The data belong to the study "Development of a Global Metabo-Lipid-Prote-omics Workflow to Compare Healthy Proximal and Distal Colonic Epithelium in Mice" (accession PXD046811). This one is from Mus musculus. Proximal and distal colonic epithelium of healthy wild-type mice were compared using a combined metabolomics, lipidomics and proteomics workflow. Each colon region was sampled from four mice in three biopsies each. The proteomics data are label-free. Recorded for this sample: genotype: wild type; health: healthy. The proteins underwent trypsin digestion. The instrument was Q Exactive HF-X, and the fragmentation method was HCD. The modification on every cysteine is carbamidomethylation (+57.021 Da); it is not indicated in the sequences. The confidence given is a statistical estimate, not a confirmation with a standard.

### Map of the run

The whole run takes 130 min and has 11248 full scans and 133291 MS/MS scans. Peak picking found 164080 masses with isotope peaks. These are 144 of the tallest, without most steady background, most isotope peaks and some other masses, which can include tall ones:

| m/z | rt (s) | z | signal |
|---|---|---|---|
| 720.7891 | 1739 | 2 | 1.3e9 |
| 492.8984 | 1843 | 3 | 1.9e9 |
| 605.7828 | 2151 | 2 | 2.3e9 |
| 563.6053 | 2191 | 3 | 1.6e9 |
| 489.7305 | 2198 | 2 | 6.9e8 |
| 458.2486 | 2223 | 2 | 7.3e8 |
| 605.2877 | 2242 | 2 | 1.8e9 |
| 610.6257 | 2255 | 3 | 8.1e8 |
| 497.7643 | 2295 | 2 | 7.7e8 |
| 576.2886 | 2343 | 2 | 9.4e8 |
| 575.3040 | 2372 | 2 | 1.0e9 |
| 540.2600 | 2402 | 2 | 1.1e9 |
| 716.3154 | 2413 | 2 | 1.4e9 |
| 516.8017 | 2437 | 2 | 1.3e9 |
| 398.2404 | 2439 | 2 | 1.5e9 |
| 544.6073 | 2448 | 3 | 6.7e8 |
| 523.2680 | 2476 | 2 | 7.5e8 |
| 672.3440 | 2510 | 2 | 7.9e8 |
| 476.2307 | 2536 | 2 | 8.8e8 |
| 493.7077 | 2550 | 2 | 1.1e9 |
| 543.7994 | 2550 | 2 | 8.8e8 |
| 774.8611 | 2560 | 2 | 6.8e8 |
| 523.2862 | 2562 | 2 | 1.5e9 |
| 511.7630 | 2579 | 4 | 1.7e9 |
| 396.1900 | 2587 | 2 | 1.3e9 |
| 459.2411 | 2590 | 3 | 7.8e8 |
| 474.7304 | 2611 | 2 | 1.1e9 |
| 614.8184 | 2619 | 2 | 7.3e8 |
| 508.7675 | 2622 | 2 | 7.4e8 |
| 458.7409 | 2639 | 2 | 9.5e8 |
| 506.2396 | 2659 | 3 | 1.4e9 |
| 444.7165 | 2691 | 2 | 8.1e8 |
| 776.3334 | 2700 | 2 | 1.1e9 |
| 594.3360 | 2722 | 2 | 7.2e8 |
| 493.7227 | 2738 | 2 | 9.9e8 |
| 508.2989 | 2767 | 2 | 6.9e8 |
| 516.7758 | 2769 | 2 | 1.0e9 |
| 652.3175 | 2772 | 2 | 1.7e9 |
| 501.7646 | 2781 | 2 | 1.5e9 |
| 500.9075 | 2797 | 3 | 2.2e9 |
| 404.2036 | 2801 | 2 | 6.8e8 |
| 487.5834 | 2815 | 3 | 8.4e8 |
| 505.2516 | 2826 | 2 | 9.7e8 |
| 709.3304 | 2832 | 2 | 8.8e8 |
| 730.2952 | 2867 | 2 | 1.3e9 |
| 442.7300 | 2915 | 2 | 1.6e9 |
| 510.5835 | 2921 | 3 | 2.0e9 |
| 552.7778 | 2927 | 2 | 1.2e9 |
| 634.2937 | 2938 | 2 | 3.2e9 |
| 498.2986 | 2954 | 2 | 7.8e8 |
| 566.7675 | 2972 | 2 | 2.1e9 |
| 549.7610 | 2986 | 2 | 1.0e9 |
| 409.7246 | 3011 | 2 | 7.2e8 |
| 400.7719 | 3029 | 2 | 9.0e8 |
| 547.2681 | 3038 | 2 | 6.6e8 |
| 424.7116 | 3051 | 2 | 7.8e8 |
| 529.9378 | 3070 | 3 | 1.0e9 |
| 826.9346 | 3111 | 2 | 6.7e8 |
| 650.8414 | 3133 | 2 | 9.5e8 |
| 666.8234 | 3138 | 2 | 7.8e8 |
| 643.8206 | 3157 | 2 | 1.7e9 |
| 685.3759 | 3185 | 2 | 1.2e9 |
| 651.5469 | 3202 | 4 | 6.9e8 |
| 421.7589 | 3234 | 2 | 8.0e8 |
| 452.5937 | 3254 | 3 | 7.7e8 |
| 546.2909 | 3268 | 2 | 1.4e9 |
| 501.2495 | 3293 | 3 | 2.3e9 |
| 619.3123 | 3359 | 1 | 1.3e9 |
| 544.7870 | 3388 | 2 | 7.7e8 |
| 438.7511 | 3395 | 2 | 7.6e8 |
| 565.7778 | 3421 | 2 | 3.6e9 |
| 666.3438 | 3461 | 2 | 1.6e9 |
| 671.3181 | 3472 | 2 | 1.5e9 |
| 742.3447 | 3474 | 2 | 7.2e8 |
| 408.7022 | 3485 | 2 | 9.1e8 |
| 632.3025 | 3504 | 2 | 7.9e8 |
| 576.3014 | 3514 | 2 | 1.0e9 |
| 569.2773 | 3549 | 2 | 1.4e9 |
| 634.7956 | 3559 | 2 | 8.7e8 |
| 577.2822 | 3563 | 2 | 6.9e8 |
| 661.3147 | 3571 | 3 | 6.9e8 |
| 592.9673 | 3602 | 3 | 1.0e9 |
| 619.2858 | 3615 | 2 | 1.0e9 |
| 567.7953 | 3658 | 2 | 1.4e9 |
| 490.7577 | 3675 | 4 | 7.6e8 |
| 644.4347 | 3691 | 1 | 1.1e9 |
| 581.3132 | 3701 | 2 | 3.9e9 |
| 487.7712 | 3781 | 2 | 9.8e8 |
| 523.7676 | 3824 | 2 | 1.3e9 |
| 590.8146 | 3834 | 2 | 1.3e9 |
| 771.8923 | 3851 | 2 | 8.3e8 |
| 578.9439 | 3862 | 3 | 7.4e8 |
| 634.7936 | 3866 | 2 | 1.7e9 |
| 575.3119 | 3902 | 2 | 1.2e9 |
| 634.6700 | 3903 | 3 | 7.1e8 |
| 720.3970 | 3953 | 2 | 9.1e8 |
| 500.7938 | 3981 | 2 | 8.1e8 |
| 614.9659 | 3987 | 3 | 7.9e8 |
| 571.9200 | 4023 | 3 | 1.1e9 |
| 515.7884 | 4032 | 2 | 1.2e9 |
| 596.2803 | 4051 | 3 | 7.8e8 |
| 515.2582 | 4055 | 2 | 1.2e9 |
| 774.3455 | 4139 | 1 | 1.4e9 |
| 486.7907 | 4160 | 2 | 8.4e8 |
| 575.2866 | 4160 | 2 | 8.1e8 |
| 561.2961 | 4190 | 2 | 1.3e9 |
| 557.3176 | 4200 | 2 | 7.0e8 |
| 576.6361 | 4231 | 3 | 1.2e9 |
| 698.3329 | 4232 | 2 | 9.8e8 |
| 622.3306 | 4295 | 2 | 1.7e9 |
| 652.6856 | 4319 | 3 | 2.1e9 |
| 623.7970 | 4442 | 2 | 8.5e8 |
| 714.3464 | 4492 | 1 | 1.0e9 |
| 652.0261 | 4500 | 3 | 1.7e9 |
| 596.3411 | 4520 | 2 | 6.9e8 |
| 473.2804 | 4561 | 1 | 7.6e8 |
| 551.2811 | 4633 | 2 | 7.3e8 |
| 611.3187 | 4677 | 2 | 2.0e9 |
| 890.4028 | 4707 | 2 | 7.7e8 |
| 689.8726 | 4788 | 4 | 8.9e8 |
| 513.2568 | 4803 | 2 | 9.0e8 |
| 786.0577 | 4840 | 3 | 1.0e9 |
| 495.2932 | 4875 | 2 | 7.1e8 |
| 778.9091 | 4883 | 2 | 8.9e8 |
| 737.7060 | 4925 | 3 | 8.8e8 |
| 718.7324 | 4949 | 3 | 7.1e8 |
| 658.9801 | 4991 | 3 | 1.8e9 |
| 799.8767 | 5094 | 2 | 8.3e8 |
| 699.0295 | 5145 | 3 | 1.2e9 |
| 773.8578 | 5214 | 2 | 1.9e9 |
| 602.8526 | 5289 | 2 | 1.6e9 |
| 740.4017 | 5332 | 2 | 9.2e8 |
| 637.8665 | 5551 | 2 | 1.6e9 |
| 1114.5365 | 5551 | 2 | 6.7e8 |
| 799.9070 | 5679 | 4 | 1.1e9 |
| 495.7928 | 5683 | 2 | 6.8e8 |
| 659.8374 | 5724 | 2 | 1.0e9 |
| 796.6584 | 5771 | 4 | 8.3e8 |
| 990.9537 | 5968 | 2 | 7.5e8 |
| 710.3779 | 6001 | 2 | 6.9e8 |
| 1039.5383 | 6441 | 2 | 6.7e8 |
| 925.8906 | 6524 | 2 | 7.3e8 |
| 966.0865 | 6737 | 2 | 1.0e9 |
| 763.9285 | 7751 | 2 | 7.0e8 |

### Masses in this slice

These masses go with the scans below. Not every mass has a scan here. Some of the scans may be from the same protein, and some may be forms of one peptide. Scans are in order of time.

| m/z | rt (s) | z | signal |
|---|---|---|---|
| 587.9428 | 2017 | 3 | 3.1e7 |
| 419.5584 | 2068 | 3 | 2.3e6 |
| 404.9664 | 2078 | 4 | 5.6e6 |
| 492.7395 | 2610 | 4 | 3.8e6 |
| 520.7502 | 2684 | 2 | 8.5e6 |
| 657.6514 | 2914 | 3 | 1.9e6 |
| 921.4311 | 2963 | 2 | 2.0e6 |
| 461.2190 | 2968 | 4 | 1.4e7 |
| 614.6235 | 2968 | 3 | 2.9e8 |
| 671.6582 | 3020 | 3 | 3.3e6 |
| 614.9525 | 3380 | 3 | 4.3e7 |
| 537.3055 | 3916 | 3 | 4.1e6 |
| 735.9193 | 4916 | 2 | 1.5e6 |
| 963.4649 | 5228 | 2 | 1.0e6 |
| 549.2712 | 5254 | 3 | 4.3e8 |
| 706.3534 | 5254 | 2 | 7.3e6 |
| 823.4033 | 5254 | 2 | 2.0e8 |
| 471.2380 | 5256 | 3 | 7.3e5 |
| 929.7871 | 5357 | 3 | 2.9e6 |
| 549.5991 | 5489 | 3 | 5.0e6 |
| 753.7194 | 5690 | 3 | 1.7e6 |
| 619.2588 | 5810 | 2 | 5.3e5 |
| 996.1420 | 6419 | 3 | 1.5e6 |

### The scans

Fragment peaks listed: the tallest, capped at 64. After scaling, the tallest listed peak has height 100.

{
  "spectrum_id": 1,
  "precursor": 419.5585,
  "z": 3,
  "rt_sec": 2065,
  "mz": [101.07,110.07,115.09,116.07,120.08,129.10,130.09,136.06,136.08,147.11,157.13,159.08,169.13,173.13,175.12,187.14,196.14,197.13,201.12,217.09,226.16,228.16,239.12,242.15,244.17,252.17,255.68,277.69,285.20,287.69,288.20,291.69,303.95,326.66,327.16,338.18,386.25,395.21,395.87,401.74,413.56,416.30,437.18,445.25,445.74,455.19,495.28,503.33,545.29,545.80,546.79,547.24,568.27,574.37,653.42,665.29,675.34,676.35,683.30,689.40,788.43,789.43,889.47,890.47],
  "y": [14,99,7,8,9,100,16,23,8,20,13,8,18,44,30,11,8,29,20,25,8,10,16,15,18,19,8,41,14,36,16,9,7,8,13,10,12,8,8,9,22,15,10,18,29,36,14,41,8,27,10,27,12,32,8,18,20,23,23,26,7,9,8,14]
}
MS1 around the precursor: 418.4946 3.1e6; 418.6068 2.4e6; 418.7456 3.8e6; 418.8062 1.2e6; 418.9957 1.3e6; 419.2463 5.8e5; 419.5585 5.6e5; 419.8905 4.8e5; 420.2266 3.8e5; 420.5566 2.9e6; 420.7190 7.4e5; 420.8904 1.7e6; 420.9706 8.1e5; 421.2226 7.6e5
Explained peaks: 175.12 is y1; 288.20 is y2; 416.30 is y3; 503.33 is y4; 252.17 is y4(2+); 574.37 is y5; 287.69 is y5(2+); 689.40 is y6; 401.74 is y7(2+); 239.12 is b2; 455.19 is b4; 568.27 is b5; 683.30 is b6; 437.18 is b4-18; 665.29 is b6-18; 413.56 is precursor-18(3+); 110.07 is immonium H
Sequence: HTTDLDASKIR
Match probability: 99%
Alternative assignments: none in contention

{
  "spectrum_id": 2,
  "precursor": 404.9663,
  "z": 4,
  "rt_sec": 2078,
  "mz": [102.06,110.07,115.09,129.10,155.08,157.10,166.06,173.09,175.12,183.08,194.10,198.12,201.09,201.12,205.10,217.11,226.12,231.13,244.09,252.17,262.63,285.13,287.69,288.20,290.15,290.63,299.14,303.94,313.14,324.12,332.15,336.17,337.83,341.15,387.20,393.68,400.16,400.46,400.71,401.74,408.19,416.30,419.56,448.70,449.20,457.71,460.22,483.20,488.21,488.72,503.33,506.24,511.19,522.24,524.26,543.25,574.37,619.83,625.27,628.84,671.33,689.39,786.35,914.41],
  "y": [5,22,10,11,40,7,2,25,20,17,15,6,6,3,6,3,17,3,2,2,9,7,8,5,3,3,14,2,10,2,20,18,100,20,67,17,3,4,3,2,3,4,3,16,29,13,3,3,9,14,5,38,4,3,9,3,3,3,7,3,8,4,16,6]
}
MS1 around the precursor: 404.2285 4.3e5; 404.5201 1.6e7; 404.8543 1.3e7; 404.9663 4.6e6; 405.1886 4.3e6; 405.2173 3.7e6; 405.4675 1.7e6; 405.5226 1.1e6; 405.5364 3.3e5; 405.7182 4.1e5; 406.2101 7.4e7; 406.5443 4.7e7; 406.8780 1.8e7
Against scan 1, this peptide measures about 360.18 Da heavier. Recurring here: scan 1's y2, y3, y4, y4(2+), y5, y5(2+), y6 and y7(2+).
Explained peaks: 175.12 is y1; 288.20 is y2; 416.30 is y3; 503.33 is y4; 252.17 is y4(2+); 574.37 is y5; 287.69 is y5(2+); 689.39 is y6; 401.74 is y7(2+); 628.84 is y11(2+); 419.56 is y11(3+); 408.19 is b7(2+); 522.24 is b9(2+); 619.83 is y11-18(2+); 205.10 is a2; 400.46 is precursor-18(4+); 400.71 is precursor-17(4+); 110.07 is immonium H
Sequence: TMKHTTDLDASKIR
Match probability: 90%
Alternative assignments: none in contention
Probably mixed in: EAPQDFHPDR (3+, m/z 404.52): 201.09 is b2; 290.15 is y2; 387.20 is y3; 524.26 is y4; 671.33 is y5; 786.35 is y6; 914.41 is y7

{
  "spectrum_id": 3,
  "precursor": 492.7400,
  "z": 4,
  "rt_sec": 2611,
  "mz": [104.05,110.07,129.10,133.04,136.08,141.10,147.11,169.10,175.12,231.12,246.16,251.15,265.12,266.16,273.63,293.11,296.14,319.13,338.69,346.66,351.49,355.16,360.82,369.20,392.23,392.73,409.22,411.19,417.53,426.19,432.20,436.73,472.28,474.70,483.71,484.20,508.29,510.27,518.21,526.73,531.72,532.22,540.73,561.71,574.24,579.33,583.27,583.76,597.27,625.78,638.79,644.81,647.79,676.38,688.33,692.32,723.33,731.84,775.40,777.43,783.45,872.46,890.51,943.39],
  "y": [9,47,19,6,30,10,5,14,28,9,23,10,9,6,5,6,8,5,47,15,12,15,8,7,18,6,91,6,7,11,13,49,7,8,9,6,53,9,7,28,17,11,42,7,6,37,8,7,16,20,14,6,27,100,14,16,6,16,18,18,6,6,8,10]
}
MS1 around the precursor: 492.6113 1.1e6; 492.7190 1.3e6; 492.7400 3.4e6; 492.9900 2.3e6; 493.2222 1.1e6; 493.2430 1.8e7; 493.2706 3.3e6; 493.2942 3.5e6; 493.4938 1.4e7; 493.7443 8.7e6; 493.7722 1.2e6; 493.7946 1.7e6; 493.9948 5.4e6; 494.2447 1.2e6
Explained peaks: 175.12 is y1; 246.16 is y2; 409.22 is y3; 508.29 is y4; 579.33 is y5; 676.38 is y6; 338.69 is y6(2+); 777.43 is y7; 890.51 is y8; 266.16 is b2; 319.13 is b5-17(2+); 141.10 is PA-28 internal; 169.10 is PA internal; 251.15 is HL internal; 104.05 is immonium M; 110.07 is immonium H; 133.04 is immonium C(cam); 136.08 is immonium Y
Sequence: KHNNCM[Oxidation]AS[Dehydrated]HLTPAVYAR
Match probability: 80%
Alternative assignments: none in contention

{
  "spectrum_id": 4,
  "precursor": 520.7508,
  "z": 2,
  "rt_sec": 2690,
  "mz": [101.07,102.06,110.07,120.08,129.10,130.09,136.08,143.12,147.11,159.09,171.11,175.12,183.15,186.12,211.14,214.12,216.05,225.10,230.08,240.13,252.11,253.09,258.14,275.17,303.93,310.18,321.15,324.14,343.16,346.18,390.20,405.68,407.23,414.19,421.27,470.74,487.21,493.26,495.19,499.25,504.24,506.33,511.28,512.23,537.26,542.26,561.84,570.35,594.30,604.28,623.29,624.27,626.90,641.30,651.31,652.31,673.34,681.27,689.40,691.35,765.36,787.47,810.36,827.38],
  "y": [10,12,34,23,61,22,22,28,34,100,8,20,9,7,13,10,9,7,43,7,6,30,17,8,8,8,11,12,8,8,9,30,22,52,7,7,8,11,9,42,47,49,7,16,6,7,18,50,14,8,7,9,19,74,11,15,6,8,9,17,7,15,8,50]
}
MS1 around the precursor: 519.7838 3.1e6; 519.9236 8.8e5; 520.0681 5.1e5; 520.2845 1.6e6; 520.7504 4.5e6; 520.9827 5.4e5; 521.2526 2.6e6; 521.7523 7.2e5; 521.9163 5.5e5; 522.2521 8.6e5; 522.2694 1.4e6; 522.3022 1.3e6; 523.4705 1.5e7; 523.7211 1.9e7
Explained peaks: 147.11 is y1; 390.20 is y3; 504.24 is y4; 641.30 is y5; 321.15 is y5(2+); 827.38 is y6; 414.19 is y6(2+); 470.74 is y7(2+); 214.12 is b2; 537.26 is b4; 651.31 is b5; 129.10 is y1-18; 130.09 is y1-17; 258.14 is y2-18; 487.21 is y4-17; 623.29 is y5-18; 624.27 is y5-17; 810.36 is y6-17; 405.68 is y6-17(2+); 186.12 is a2; 512.23 is precursor-17(2+); 252.11 is HN internal; 495.19 is HNNE internal; 102.06 is immonium E; 110.07 is immonium H; 159.09 is immonium W
Sequence: [Carbamyl]-GIWHNNEK
Match probability: 85%
Alternative assignments: none in contention

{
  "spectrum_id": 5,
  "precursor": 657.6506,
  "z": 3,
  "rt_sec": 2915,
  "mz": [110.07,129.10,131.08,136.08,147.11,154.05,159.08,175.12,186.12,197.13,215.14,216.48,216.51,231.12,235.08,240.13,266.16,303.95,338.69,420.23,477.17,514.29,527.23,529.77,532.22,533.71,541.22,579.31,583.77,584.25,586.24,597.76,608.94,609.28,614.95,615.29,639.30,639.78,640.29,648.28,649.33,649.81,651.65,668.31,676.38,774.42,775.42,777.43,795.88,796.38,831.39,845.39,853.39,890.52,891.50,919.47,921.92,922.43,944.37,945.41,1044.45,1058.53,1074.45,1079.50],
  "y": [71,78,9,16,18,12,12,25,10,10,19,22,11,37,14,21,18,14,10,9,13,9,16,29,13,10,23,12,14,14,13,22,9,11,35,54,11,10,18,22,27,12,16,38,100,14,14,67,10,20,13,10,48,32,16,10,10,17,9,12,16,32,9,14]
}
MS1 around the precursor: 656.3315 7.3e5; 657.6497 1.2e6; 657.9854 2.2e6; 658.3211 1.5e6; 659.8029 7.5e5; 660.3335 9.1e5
Explained peaks: 175.12 is y1; 676.38 is y6; 338.69 is y6(2+); 777.43 is y7; 890.52 is y8; 514.29 is y9(2+); 795.88 is y14(2+); 853.39 is y15(2+); 921.92 is y16(2+); 614.95 is y16(3+); 266.16 is b2; 944.37 is b8; 541.22 is b9(2+); 597.76 is b10(2+); 648.28 is b11(2+); 532.22 is b9-18(2+); 639.78 is b11-17(2+); 651.65 is precursor-18(3+); 110.07 is immonium H; 136.08 is immonium Y; 615.29 is y16(3+) M+1; 922.43 is y16(2+) M+1
Sequence: KHN[Deamidated]NCMASHLTPAVYAR
Match probability: 65%
Alternative assignments: KHNN[Deamidated]CMASHLTPAVYAR 30%

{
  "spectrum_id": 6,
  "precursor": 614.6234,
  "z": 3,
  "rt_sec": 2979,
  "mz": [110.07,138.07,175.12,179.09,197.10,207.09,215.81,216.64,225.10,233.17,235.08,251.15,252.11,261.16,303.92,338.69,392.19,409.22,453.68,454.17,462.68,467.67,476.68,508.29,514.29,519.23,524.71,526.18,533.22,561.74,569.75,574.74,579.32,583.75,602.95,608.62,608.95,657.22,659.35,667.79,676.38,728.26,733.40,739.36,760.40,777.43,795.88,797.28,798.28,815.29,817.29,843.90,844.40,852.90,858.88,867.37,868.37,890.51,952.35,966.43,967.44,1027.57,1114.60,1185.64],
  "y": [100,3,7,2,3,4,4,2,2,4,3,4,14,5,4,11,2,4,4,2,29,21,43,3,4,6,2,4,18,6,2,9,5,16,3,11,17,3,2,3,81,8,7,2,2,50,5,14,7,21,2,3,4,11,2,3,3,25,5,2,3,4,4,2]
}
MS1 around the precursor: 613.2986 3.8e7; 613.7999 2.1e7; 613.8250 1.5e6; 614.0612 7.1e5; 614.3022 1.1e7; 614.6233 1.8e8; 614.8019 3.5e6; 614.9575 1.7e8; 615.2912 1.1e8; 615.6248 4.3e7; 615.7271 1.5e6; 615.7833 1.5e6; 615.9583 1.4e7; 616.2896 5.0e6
Explained peaks: 175.12 is y1; 409.22 is y3; 508.29 is y4; 579.32 is y5; 676.38 is y6; 338.69 is y6(2+); 777.43 is y7; 890.51 is y8; 1027.57 is y9; 514.29 is y9(2+); 1114.60 is y10; 1185.64 is y11; 795.88 is y14(2+); 852.90 is y15(2+); 252.11 is b2; 526.18 is b4; 657.22 is b5; 728.26 is b6; 815.29 is b7; 952.35 is b8; 476.68 is b8(2+); 533.22 is b9(2+); 583.75 is b10(2+); 667.79 is b12(2+); 392.19 is y3-17; 659.35 is y6-17; 760.40 is y7-17; 843.90 is y15-18(2+); 844.40 is y15-17(2+); 235.08 is b2-17; 797.28 is b7-18; 798.28 is b7-17; 467.67 is b8-18(2+); 524.71 is b9-17(2+); 574.74 is b10-18(2+); 608.62 is precursor-18(3+); 608.95 is precursor-17(3+); 197.10 is SH-28 internal; 207.09 is SH-18 internal; 225.10 is SH internal; 251.15 is HL internal; 110.07 is immonium H
Sequence: HNNCMASHLTPAVYAR
Match probability: 99%
Alternative assignments: none in contention

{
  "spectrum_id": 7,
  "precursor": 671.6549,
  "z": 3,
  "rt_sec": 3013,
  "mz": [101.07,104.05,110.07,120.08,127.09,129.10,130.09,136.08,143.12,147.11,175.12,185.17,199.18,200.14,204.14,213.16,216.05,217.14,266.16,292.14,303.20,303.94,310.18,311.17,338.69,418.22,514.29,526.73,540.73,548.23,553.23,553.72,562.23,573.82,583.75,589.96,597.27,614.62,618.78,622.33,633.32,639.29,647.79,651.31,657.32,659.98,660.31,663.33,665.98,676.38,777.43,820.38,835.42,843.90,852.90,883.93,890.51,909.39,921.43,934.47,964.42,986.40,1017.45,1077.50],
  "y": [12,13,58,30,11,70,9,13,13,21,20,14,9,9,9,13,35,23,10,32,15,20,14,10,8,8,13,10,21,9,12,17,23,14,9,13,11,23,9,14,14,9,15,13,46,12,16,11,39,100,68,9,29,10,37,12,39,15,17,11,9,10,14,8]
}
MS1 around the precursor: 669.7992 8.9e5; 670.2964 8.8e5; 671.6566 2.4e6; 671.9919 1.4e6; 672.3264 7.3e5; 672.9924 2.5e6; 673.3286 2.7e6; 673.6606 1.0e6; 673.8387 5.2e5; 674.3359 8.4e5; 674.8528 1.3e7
Explained peaks: 175.12 is y1; 676.38 is y6; 338.69 is y6(2+); 777.43 is y7; 890.51 is y8; 514.29 is y9(2+); 852.90 is y15(2+); 921.43 is y16(2+); 986.40 is b8; 562.23 is b9(2+); 618.78 is b10(2+); 843.90 is y15-18(2+); 292.14 is b2-17; 553.23 is b9-18(2+); 553.72 is b9-17(2+); 665.98 is precursor-17(3+); 104.05 is immonium M; 110.07 is immonium H; 136.08 is immonium Y
Sequence: K[Carbamyl]HNNCMASHLTPAVYAR
Match probability: 25%
Alternative assignments: none in contention

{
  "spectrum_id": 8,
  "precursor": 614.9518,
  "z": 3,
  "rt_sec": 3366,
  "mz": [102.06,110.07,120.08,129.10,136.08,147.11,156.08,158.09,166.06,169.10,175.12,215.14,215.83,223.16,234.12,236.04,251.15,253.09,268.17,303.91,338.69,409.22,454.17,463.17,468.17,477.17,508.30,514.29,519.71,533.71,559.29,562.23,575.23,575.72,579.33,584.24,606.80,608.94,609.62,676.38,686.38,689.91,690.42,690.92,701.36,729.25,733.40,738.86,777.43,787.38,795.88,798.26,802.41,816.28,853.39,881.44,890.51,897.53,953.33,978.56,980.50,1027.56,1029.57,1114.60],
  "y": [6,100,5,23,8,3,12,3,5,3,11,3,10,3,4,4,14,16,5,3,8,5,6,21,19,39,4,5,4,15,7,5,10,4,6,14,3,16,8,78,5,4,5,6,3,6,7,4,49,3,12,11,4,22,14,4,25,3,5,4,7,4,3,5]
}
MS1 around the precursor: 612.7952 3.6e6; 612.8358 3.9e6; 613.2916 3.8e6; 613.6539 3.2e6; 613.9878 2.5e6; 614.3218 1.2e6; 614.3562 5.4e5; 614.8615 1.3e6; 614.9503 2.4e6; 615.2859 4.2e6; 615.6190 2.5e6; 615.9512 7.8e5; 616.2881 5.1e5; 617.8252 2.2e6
Relative to scan 6, this peptide measures about 0.99 Da heavier. Shared peaks include scan 6's y6, y6(2+), y7, y8, y9, y9(2+), y10 and y14(2+). Shifted by that mass, divided by the ion's charge: that scan's b2 to 253.09, b6 to 729.25, b7 to 816.28, b8 to 953.33, b8(2+) to 477.17.
Explained peaks: 175.12 is y1; 409.22 is y3; 579.33 is y5; 676.38 is y6; 338.69 is y6(2+); 777.43 is y7; 890.51 is y8; 1027.56 is y9; 514.29 is y9(2+); 1114.60 is y10; 738.86 is y13(2+); 795.88 is y14(2+); 853.39 is y15(2+); 253.09 is b2; 729.25 is b6; 816.28 is b7; 953.33 is b8; 477.17 is b8(2+); 533.71 is b9(2+); 584.24 is b10(2+); 158.09 is y1-17; 798.26 is b7-18; 468.17 is b8-18(2+); 575.23 is b10-18(2+); 575.72 is b10-17(2+); 608.94 is precursor-18(3+); 169.10 is PA internal; 215.14 is LT internal; 223.16 is HL-28 internal; 251.15 is HL internal; 268.17 is PAV internal; 110.07 is immonium H; 136.08 is immonium Y
Sequence: HN[Deamidated]NCMASHLTPAVYAR
Match probability: 99%
Alternative assignments: none in contention

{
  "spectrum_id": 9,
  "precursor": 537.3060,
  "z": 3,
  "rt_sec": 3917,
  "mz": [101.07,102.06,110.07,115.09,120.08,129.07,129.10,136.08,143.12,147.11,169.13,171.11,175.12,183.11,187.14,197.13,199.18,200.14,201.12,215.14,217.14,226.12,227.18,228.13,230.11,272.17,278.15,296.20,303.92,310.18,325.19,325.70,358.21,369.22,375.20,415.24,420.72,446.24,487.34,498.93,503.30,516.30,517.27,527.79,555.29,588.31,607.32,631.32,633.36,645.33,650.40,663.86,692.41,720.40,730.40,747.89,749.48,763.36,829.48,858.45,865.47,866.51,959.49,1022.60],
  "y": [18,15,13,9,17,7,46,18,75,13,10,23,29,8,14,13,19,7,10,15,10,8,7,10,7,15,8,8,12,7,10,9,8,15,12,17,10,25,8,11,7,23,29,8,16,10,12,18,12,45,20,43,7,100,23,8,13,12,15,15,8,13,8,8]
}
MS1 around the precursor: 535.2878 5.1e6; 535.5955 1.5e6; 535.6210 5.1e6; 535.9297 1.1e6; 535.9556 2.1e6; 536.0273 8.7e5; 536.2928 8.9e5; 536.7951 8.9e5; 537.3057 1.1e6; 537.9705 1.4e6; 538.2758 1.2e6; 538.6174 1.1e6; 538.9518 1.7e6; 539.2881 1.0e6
Explained peaks: 175.12 is y1; 446.24 is y4; 517.27 is y5; 588.31 is y6; 645.33 is y7; 607.32 is y12(2+); 663.86 is y13(2+); 720.40 is y14(2+); 171.11 is b2; 866.51 is b8; 1022.60 is b10; 143.12 is a2; 228.13 is VGA internal; 102.06 is immonium E
Sequence: GILLRPESVGAAAAER
Match probability: 99%
Alternative assignments: none in contention

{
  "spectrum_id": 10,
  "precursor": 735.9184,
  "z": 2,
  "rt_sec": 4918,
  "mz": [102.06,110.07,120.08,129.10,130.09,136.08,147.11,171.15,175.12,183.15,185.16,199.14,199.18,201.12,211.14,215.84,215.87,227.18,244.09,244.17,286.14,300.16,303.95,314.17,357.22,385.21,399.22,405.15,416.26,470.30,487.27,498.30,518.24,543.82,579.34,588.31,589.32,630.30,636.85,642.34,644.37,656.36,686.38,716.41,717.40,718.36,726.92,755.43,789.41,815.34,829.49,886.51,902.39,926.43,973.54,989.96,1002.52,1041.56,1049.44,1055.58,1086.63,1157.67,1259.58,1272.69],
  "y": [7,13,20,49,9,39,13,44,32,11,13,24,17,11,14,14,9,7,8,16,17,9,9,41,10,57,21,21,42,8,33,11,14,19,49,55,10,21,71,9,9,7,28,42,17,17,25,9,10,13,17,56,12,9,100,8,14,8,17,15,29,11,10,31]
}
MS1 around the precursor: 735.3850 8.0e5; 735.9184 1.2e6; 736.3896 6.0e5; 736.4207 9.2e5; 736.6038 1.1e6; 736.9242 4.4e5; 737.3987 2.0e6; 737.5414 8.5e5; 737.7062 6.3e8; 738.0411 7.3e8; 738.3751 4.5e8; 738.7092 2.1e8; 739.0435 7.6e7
Explained peaks: 175.12 is y1; 416.26 is y4; 588.31 is y6; 716.41 is y7; 829.49 is y8; 886.51 is y9; 973.54 is y10; 487.27 is y10(2+); 1086.63 is y11; 543.82 is y11(2+); 1157.67 is y12; 579.34 is y12(2+); 1272.69 is y13; 636.85 is y13(2+); 686.38 is y14(2+); 199.14 is b2; 314.17 is b3; 385.21 is b4; 498.30 is b5; 642.34 is b7; 755.43 is b8; 1055.58 is b11; 171.15 is a2; 470.30 is a5; 726.92 is precursor-18(2+); 201.12 is LS internal; 286.14 is VDA internal; 300.16 is DAL internal; 399.22 is VDAL internal
Sequence: VVDALSGLKGDLAGR
Match probability: 99%
Alternative assignments: none in contention

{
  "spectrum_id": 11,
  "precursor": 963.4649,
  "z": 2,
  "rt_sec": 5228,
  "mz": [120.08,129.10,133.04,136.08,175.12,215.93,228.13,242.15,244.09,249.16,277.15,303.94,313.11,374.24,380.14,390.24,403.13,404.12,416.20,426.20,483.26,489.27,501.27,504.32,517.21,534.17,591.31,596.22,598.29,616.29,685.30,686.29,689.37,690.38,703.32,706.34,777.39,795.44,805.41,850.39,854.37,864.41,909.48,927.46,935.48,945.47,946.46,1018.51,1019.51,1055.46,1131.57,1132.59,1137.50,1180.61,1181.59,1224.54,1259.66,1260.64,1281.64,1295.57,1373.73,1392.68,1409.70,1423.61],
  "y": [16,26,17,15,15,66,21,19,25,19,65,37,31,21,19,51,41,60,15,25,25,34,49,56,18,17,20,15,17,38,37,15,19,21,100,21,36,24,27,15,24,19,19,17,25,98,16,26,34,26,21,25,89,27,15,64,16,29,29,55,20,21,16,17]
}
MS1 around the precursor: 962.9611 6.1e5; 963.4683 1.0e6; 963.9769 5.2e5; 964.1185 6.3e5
Explained peaks: 504.32 is y4; 795.44 is y7; 909.48 is y8; 1180.61 is y11; 1281.64 is y12; 1409.70 is y13; 244.09 is b2; 404.12 is b3; 517.21 is b4; 129.10 is y1-18; 390.24 is y3-17; 1392.68 is y13-17; 120.08 is immonium F; 133.04 is immonium C(cam)
Sequence: DQCIQTGVDNPGHPFIK
Match probability: 99%
Alternative assignments: none in contention

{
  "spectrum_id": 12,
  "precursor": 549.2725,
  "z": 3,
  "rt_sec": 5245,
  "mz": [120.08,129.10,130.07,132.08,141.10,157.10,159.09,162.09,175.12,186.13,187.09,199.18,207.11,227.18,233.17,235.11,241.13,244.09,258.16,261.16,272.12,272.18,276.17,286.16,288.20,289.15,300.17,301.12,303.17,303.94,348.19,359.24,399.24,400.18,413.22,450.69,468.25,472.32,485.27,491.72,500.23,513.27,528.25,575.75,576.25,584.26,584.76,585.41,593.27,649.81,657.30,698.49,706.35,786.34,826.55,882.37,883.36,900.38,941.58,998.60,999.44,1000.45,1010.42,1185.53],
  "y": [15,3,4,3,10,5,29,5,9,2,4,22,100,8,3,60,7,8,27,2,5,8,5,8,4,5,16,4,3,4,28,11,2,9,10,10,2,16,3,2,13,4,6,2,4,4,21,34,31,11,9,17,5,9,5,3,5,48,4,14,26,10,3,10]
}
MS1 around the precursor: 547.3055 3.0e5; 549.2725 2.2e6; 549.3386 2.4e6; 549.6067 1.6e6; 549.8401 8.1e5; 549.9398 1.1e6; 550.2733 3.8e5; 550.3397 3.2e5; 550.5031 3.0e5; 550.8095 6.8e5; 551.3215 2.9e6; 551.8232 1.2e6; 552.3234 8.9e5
Explained peaks: 175.12 is y1; 276.17 is y2; 528.25 is y4; 657.30 is y5; 786.34 is y6; 900.38 is y7; 450.69 is y7(2+); 500.23 is y8(2+); 1185.53 is y9; 593.27 is y9(2+); 649.81 is y10(2+); 706.35 is y11(2+); 235.11 is b2; 348.19 is b3; 882.37 is y7-18; 883.36 is y7-17; 491.72 is y8-17(2+); 584.26 is y9-18(2+); 584.76 is y9-17(2+); 199.18 is LI-28 internal; 227.18 is LI internal; 233.17 is FL-28 internal; 244.09 is NE internal; 258.16 is WV-28 internal; 261.16 is FL internal; 272.18 is IW-28 internal; 286.16 is WV internal; 300.17 is IW internal; 399.24 is IWV internal; 120.08 is immonium F; 159.09 is immonium W
Sequence: SFLIWVNEEDHTR
Match probability: 99%
Alternative assignments: none in contention
Probably mixed in: VGDQILLAIR (2+, m/z 549.34): 157.10 is b2; 272.12 is b3; 288.20 is y2; 359.24 is y3; 400.18 is b4; 472.32 is y4; 585.41 is y5; 698.49 is y6; 826.55 is y7; 941.58 is y8; 998.60 is y9

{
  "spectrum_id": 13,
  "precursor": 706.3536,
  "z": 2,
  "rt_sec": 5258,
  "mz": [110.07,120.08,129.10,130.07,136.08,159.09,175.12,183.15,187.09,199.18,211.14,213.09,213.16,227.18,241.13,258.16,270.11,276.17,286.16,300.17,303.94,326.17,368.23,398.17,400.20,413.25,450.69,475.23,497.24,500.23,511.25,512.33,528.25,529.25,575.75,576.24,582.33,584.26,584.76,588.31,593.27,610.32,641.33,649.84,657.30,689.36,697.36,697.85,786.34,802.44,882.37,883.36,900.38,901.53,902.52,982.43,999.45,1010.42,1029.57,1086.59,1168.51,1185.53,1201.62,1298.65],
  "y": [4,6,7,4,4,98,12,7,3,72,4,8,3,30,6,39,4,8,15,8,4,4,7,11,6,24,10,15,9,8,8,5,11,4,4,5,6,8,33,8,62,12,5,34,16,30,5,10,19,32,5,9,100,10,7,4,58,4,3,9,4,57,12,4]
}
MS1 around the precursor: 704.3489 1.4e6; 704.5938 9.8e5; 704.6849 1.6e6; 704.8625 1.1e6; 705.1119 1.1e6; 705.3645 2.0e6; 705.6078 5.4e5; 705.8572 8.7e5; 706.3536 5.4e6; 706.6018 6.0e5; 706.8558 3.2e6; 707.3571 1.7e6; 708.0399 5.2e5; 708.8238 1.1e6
Against scan 12, the neutral mass is about 234.10 Da lighter. The two peak together, so the shorter may have broken off the longer in the ion source. Shared peaks include that scan's y4, y5, y6, y7, y7(2+), y8(2+), y9 and y9(2+).
Explained peaks: 175.12 is y1; 276.17 is y2; 528.25 is y4; 657.30 is y5; 786.34 is y6; 900.38 is y7; 450.69 is y7(2+); 999.45 is y8; 500.23 is y8(2+); 1185.53 is y9; 593.27 is y9(2+); 227.18 is b2; 413.25 is b3; 512.33 is b4; 882.37 is y7-18; 883.36 is y7-17; 982.43 is y8-17; 1168.51 is y9-17; 584.26 is y9-18(2+); 584.76 is y9-17(2+); 199.18 is a2; 258.16 is WV-28 internal; 286.16 is WV internal; 300.17 is IW internal; 400.20 is WVN internal; 110.07 is immonium H; 159.09 is immonium W
Sequence: LIWVNEEDHTR
Match probability: 99%
Alternative assignments: none in contention

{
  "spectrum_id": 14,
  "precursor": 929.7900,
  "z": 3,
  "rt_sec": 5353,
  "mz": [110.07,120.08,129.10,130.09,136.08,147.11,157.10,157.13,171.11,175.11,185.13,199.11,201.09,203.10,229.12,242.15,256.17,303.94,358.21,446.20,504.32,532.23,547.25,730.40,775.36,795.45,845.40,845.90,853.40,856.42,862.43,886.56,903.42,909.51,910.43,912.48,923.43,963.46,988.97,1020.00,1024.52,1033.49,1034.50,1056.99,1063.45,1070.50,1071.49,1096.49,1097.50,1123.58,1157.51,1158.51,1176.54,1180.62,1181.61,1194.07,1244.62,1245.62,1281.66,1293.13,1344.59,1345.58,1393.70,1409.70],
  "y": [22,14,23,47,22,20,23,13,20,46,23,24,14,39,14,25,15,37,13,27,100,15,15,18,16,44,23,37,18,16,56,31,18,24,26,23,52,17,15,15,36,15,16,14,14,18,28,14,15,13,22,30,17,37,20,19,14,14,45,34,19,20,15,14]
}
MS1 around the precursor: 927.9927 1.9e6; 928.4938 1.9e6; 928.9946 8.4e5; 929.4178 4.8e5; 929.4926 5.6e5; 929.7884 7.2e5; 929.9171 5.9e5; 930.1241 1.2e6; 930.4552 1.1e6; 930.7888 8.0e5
Relative to scan 11, the neutral mass is about 861.43 Da heavier. Recurring here: scan 11's y4, y7, y11, y12 and y13.
Explained peaks: 147.11 is y1; 504.32 is y4; 795.45 is y7; 909.51 is y8; 1024.52 is y9; 1123.58 is y10; 1180.62 is y11; 1281.66 is y12; 1409.70 is y13; 963.46 is y17(2+); 1020.00 is y18(2+); 1194.07 is y21(2+); 1244.62 is y22(2+); 1293.13 is y23(2+); 203.10 is b2; 862.43 is b8; 129.10 is y1-18; 130.09 is y1-17; 175.11 is a2; 157.10 is GV internal; 171.11 is TP-28 internal; 199.11 is TP internal; 229.12 is LD internal; 242.15 is IQ internal; 358.21 is PFI internal; 446.20 is PTGW[Trp->Kynurenin] internal; 547.25 is PTGW[Trp->Kynurenin]T internal; 110.07 is immonium H; 120.08 is immonium F
Sequence: TTPTGW[Trp->Kynurenin]TLDQCIQTGVDNPGHPFIK
Match probability: 85%
Alternative assignments: none in contention

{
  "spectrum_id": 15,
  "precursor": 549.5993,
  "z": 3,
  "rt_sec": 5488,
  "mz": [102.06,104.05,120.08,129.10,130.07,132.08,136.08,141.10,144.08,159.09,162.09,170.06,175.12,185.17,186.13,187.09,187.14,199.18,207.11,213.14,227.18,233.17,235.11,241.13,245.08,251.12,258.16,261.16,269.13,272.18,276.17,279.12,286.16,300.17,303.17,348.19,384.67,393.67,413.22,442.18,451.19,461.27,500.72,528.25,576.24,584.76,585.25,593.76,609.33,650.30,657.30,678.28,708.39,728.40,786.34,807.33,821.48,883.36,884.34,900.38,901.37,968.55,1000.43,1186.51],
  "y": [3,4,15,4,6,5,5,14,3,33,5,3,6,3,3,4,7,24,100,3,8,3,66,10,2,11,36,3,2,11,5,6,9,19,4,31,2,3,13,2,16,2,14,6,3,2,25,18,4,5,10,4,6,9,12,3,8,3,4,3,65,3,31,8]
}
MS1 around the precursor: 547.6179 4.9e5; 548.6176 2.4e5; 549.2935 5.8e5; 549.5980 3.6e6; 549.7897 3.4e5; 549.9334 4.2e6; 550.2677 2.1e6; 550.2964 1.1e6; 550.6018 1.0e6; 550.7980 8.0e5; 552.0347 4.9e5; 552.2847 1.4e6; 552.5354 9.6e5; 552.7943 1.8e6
Compared with scan 12, the neutral mass is about 0.98 Da heavier. The peaks in common include scan 12's b2, b3, y1, y2, y4, y5 and y6. Moved by the same mass, divided by the ion's charge: that scan's y7 to 901.37, y7(2+) to 451.19, y8(2+) to 500.72, y9 to 1186.51, y9(2+) to 593.76.
Explained peaks: 175.12 is y1; 276.17 is y2; 528.25 is y4; 657.30 is y5; 786.34 is y6; 393.67 is y6(2+); 901.37 is y7; 451.19 is y7(2+); 1000.43 is y8; 500.72 is y8(2+); 1186.51 is y9; 593.76 is y9(2+); 650.30 is y10(2+); 235.11 is b2; 348.19 is b3; 461.27 is b4; 384.67 is y6-18(2+); 883.36 is y7-18; 884.34 is y7-17; 442.18 is y7-18(2+); 584.76 is y9-18(2+); 585.25 is y9-17(2+); 199.18 is LI-28 internal; 227.18 is LI internal; 233.17 is FL-28 internal; 245.08 is N[Deamidated]E internal; 258.16 is WV-28 internal; 261.16 is FL internal; 272.18 is IW-28 internal; 286.16 is WV internal; 300.17 is IW internal; 102.06 is immonium E; 120.08 is immonium F; 159.09 is immonium W
Sequence: SFLIWVN[Deamidated]EEDHTR
Match probability: 99%
Alternative assignments: none in contention

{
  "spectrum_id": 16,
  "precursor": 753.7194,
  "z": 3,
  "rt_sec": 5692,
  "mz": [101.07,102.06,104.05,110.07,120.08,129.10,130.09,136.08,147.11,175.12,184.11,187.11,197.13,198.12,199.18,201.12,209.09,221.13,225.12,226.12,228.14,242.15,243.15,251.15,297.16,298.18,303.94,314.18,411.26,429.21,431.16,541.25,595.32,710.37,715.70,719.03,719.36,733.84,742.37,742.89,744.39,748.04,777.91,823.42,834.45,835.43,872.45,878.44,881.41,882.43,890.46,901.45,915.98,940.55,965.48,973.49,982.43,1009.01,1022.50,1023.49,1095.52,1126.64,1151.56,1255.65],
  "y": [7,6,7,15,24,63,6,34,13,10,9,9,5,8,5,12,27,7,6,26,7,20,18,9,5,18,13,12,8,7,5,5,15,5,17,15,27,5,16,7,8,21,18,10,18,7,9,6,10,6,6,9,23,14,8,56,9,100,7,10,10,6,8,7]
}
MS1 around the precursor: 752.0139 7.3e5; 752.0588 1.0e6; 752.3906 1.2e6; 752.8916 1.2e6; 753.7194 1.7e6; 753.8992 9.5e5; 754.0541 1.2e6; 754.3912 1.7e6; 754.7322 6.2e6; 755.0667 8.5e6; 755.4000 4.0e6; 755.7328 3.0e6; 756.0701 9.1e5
Explained peaks: 175.12 is y1; 595.32 is y5; 742.37 is y12(2+); 777.91 is y13(2+); 834.45 is y14(2+); 915.98 is y15(2+); 973.49 is y16(2+); 1009.01 is y17(2+); 715.70 is y18(3+); 243.15 is b2; 314.18 is b3; 429.21 is b4; 226.12 is b2-17; 297.16 is b3-17; 872.45 is b8-17; 748.04 is precursor-17(3+); 102.06 is immonium E; 120.08 is immonium F; 136.08 is immonium Y
Sequence: NKADYLALVFEREDSYLGR
Match probability: 90%
Alternative assignments: none in contention
Probably mixed in: SPLIIFADCDLNK (2+, m/z 753.39): 147.11 is y1; 298.18 is b3; 411.26 is b4; 982.43 is y8; 1095.52 is y9

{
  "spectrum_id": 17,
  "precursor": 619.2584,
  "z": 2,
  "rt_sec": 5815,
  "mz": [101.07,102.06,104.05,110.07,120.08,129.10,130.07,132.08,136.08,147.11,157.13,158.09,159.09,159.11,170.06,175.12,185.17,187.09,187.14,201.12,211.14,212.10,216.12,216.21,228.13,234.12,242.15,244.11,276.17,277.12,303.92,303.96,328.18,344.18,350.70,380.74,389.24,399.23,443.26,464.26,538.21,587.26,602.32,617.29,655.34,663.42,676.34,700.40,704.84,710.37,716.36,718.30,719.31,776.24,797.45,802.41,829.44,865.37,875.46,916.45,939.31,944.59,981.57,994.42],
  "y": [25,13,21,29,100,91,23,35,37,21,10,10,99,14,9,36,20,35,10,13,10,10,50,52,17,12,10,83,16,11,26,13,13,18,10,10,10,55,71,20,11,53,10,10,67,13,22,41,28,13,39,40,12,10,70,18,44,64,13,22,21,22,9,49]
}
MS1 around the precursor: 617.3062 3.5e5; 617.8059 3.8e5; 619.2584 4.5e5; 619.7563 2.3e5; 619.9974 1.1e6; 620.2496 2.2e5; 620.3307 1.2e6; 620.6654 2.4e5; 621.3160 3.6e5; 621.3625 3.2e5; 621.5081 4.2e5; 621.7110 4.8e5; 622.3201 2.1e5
Explained peaks: 175.12 is y1; 587.26 is y4; 718.30 is y5; 865.37 is y6; 994.42 is y7; 244.11 is b2; 158.09 is y1-17; 216.12 is a2; 102.06 is immonium E; 104.05 is immonium M; 120.08 is immonium F; 159.09 is immonium W
Sequence: GWEFMWN[Ammonia-loss]ER
Match probability: 70%
Alternative assignments: none in contention

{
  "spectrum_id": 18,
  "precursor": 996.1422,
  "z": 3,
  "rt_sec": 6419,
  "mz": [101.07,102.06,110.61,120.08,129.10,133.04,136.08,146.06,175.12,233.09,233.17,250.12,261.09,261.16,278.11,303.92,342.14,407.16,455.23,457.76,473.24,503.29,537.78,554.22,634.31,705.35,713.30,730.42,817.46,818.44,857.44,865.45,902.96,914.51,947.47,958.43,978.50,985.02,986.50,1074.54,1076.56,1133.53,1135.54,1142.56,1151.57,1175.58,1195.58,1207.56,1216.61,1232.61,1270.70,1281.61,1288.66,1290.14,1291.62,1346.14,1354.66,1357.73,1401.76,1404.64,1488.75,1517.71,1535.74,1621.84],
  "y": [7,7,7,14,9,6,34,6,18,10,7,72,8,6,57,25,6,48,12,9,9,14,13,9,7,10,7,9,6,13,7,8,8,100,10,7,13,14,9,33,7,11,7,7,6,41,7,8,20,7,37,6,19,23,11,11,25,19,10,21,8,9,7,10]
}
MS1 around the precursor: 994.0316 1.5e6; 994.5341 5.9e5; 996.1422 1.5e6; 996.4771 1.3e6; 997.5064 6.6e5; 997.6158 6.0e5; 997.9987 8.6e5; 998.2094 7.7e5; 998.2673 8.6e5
Explained peaks: 175.12 is y1; 503.29 is y5; 730.42 is y7; 817.46 is y8; 914.51 is y9; 457.76 is y9(2+); 1074.54 is y10; 537.78 is y10(2+); 1175.58 is y11; 1288.66 is y12; 1401.76 is y13; 1621.84 is y15; 102.06 is immonium E; 120.08 is immonium F; 133.04 is immonium C(cam); 136.08 is immonium Y
Sequence: GWEFM[Oxidation]WNERLGYILTCPSNLGTGLR
Match probability: 90%
Alternative assignments: none in contention

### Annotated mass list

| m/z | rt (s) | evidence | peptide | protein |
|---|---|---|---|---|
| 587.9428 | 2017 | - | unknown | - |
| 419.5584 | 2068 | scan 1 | HTTDLDASKIR | Ckmt1 |
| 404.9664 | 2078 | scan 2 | TMKHTTDLDASKIR | Ckmt1 |
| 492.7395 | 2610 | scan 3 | KHNNCM[Oxidation]AS[Dehydrated]HLTPAVYAR (uncertain) | Ckmt1, if the peptide is right |
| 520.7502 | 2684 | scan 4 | [Carbamyl]-GIWHNNEK | Ckmt1 |
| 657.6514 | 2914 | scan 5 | KHN[Deamidated]NCMASHLTPAVYAR (site uncertain) | Ckmt1 |
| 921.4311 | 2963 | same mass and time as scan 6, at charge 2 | HNNCMASHLTPAVYAR | Ckmt1 |
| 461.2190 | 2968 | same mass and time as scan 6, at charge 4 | HNNCMASHLTPAVYAR | Ckmt1 |
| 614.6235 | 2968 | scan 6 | HNNCMASHLTPAVYAR | Ckmt1 |
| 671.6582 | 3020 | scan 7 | K[Carbamyl]HNNCMASHLTPAVYAR (only a guess) | Ckmt1, if the peptide is right |
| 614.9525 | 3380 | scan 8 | HN[Deamidated]NCMASHLTPAVYAR | Ckmt1 |
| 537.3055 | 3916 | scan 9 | GILLRPESVGAAAAER | Ckmt1 |
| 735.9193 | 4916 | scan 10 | VVDALSGLKGDLAGR | Ckmt1 |
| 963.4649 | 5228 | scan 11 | DQCIQTGVDNPGHPFIK | Ckmt1 (or a close relative) |
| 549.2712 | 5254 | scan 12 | SFLIWVNEEDHTR | Ckmt1 |
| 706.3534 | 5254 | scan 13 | LIWVNEEDHTR | Ckmt1 |
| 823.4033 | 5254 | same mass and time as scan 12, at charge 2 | SFLIWVNEEDHTR | Ckmt1 |
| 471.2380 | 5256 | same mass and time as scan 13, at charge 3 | LIWVNEEDHTR | Ckmt1 |
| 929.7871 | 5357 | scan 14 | TTPTGW[Trp->Kynurenin]TLDQCIQTGVDNPGHPFIK | Ckmt1 |
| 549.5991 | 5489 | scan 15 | SFLIWVN[Deamidated]EEDHTR | Ckmt1 |
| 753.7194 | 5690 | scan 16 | NKADYLALVFEREDSYLGR | Qsox1 |
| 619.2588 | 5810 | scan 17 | GWEFMWN[Ammonia-loss]ER (uncertain) | Ckmt1 (or a close relative), if the peptide is right |
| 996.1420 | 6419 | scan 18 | GWEFM[Oxidation]WNERLGYILTCPSNLGTGLR | Ckmt1 (or a close relative) |

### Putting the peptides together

- Scans 1, 2, 4, 5, 6, 8, 9, 10, 11, 12, 13, 14, 15 and 18: 12 peptides of Creatine kinase U-type, mitochondrial (Ckmt1, P30275). These scans cover residues 29-44, 59-75, 80-104, 138-151, 192-206, 250-270 and 302-326 of its 418 residues. 2 of the peptides could also come from a close relative. Scans 3, 7 and 17 may belong here too.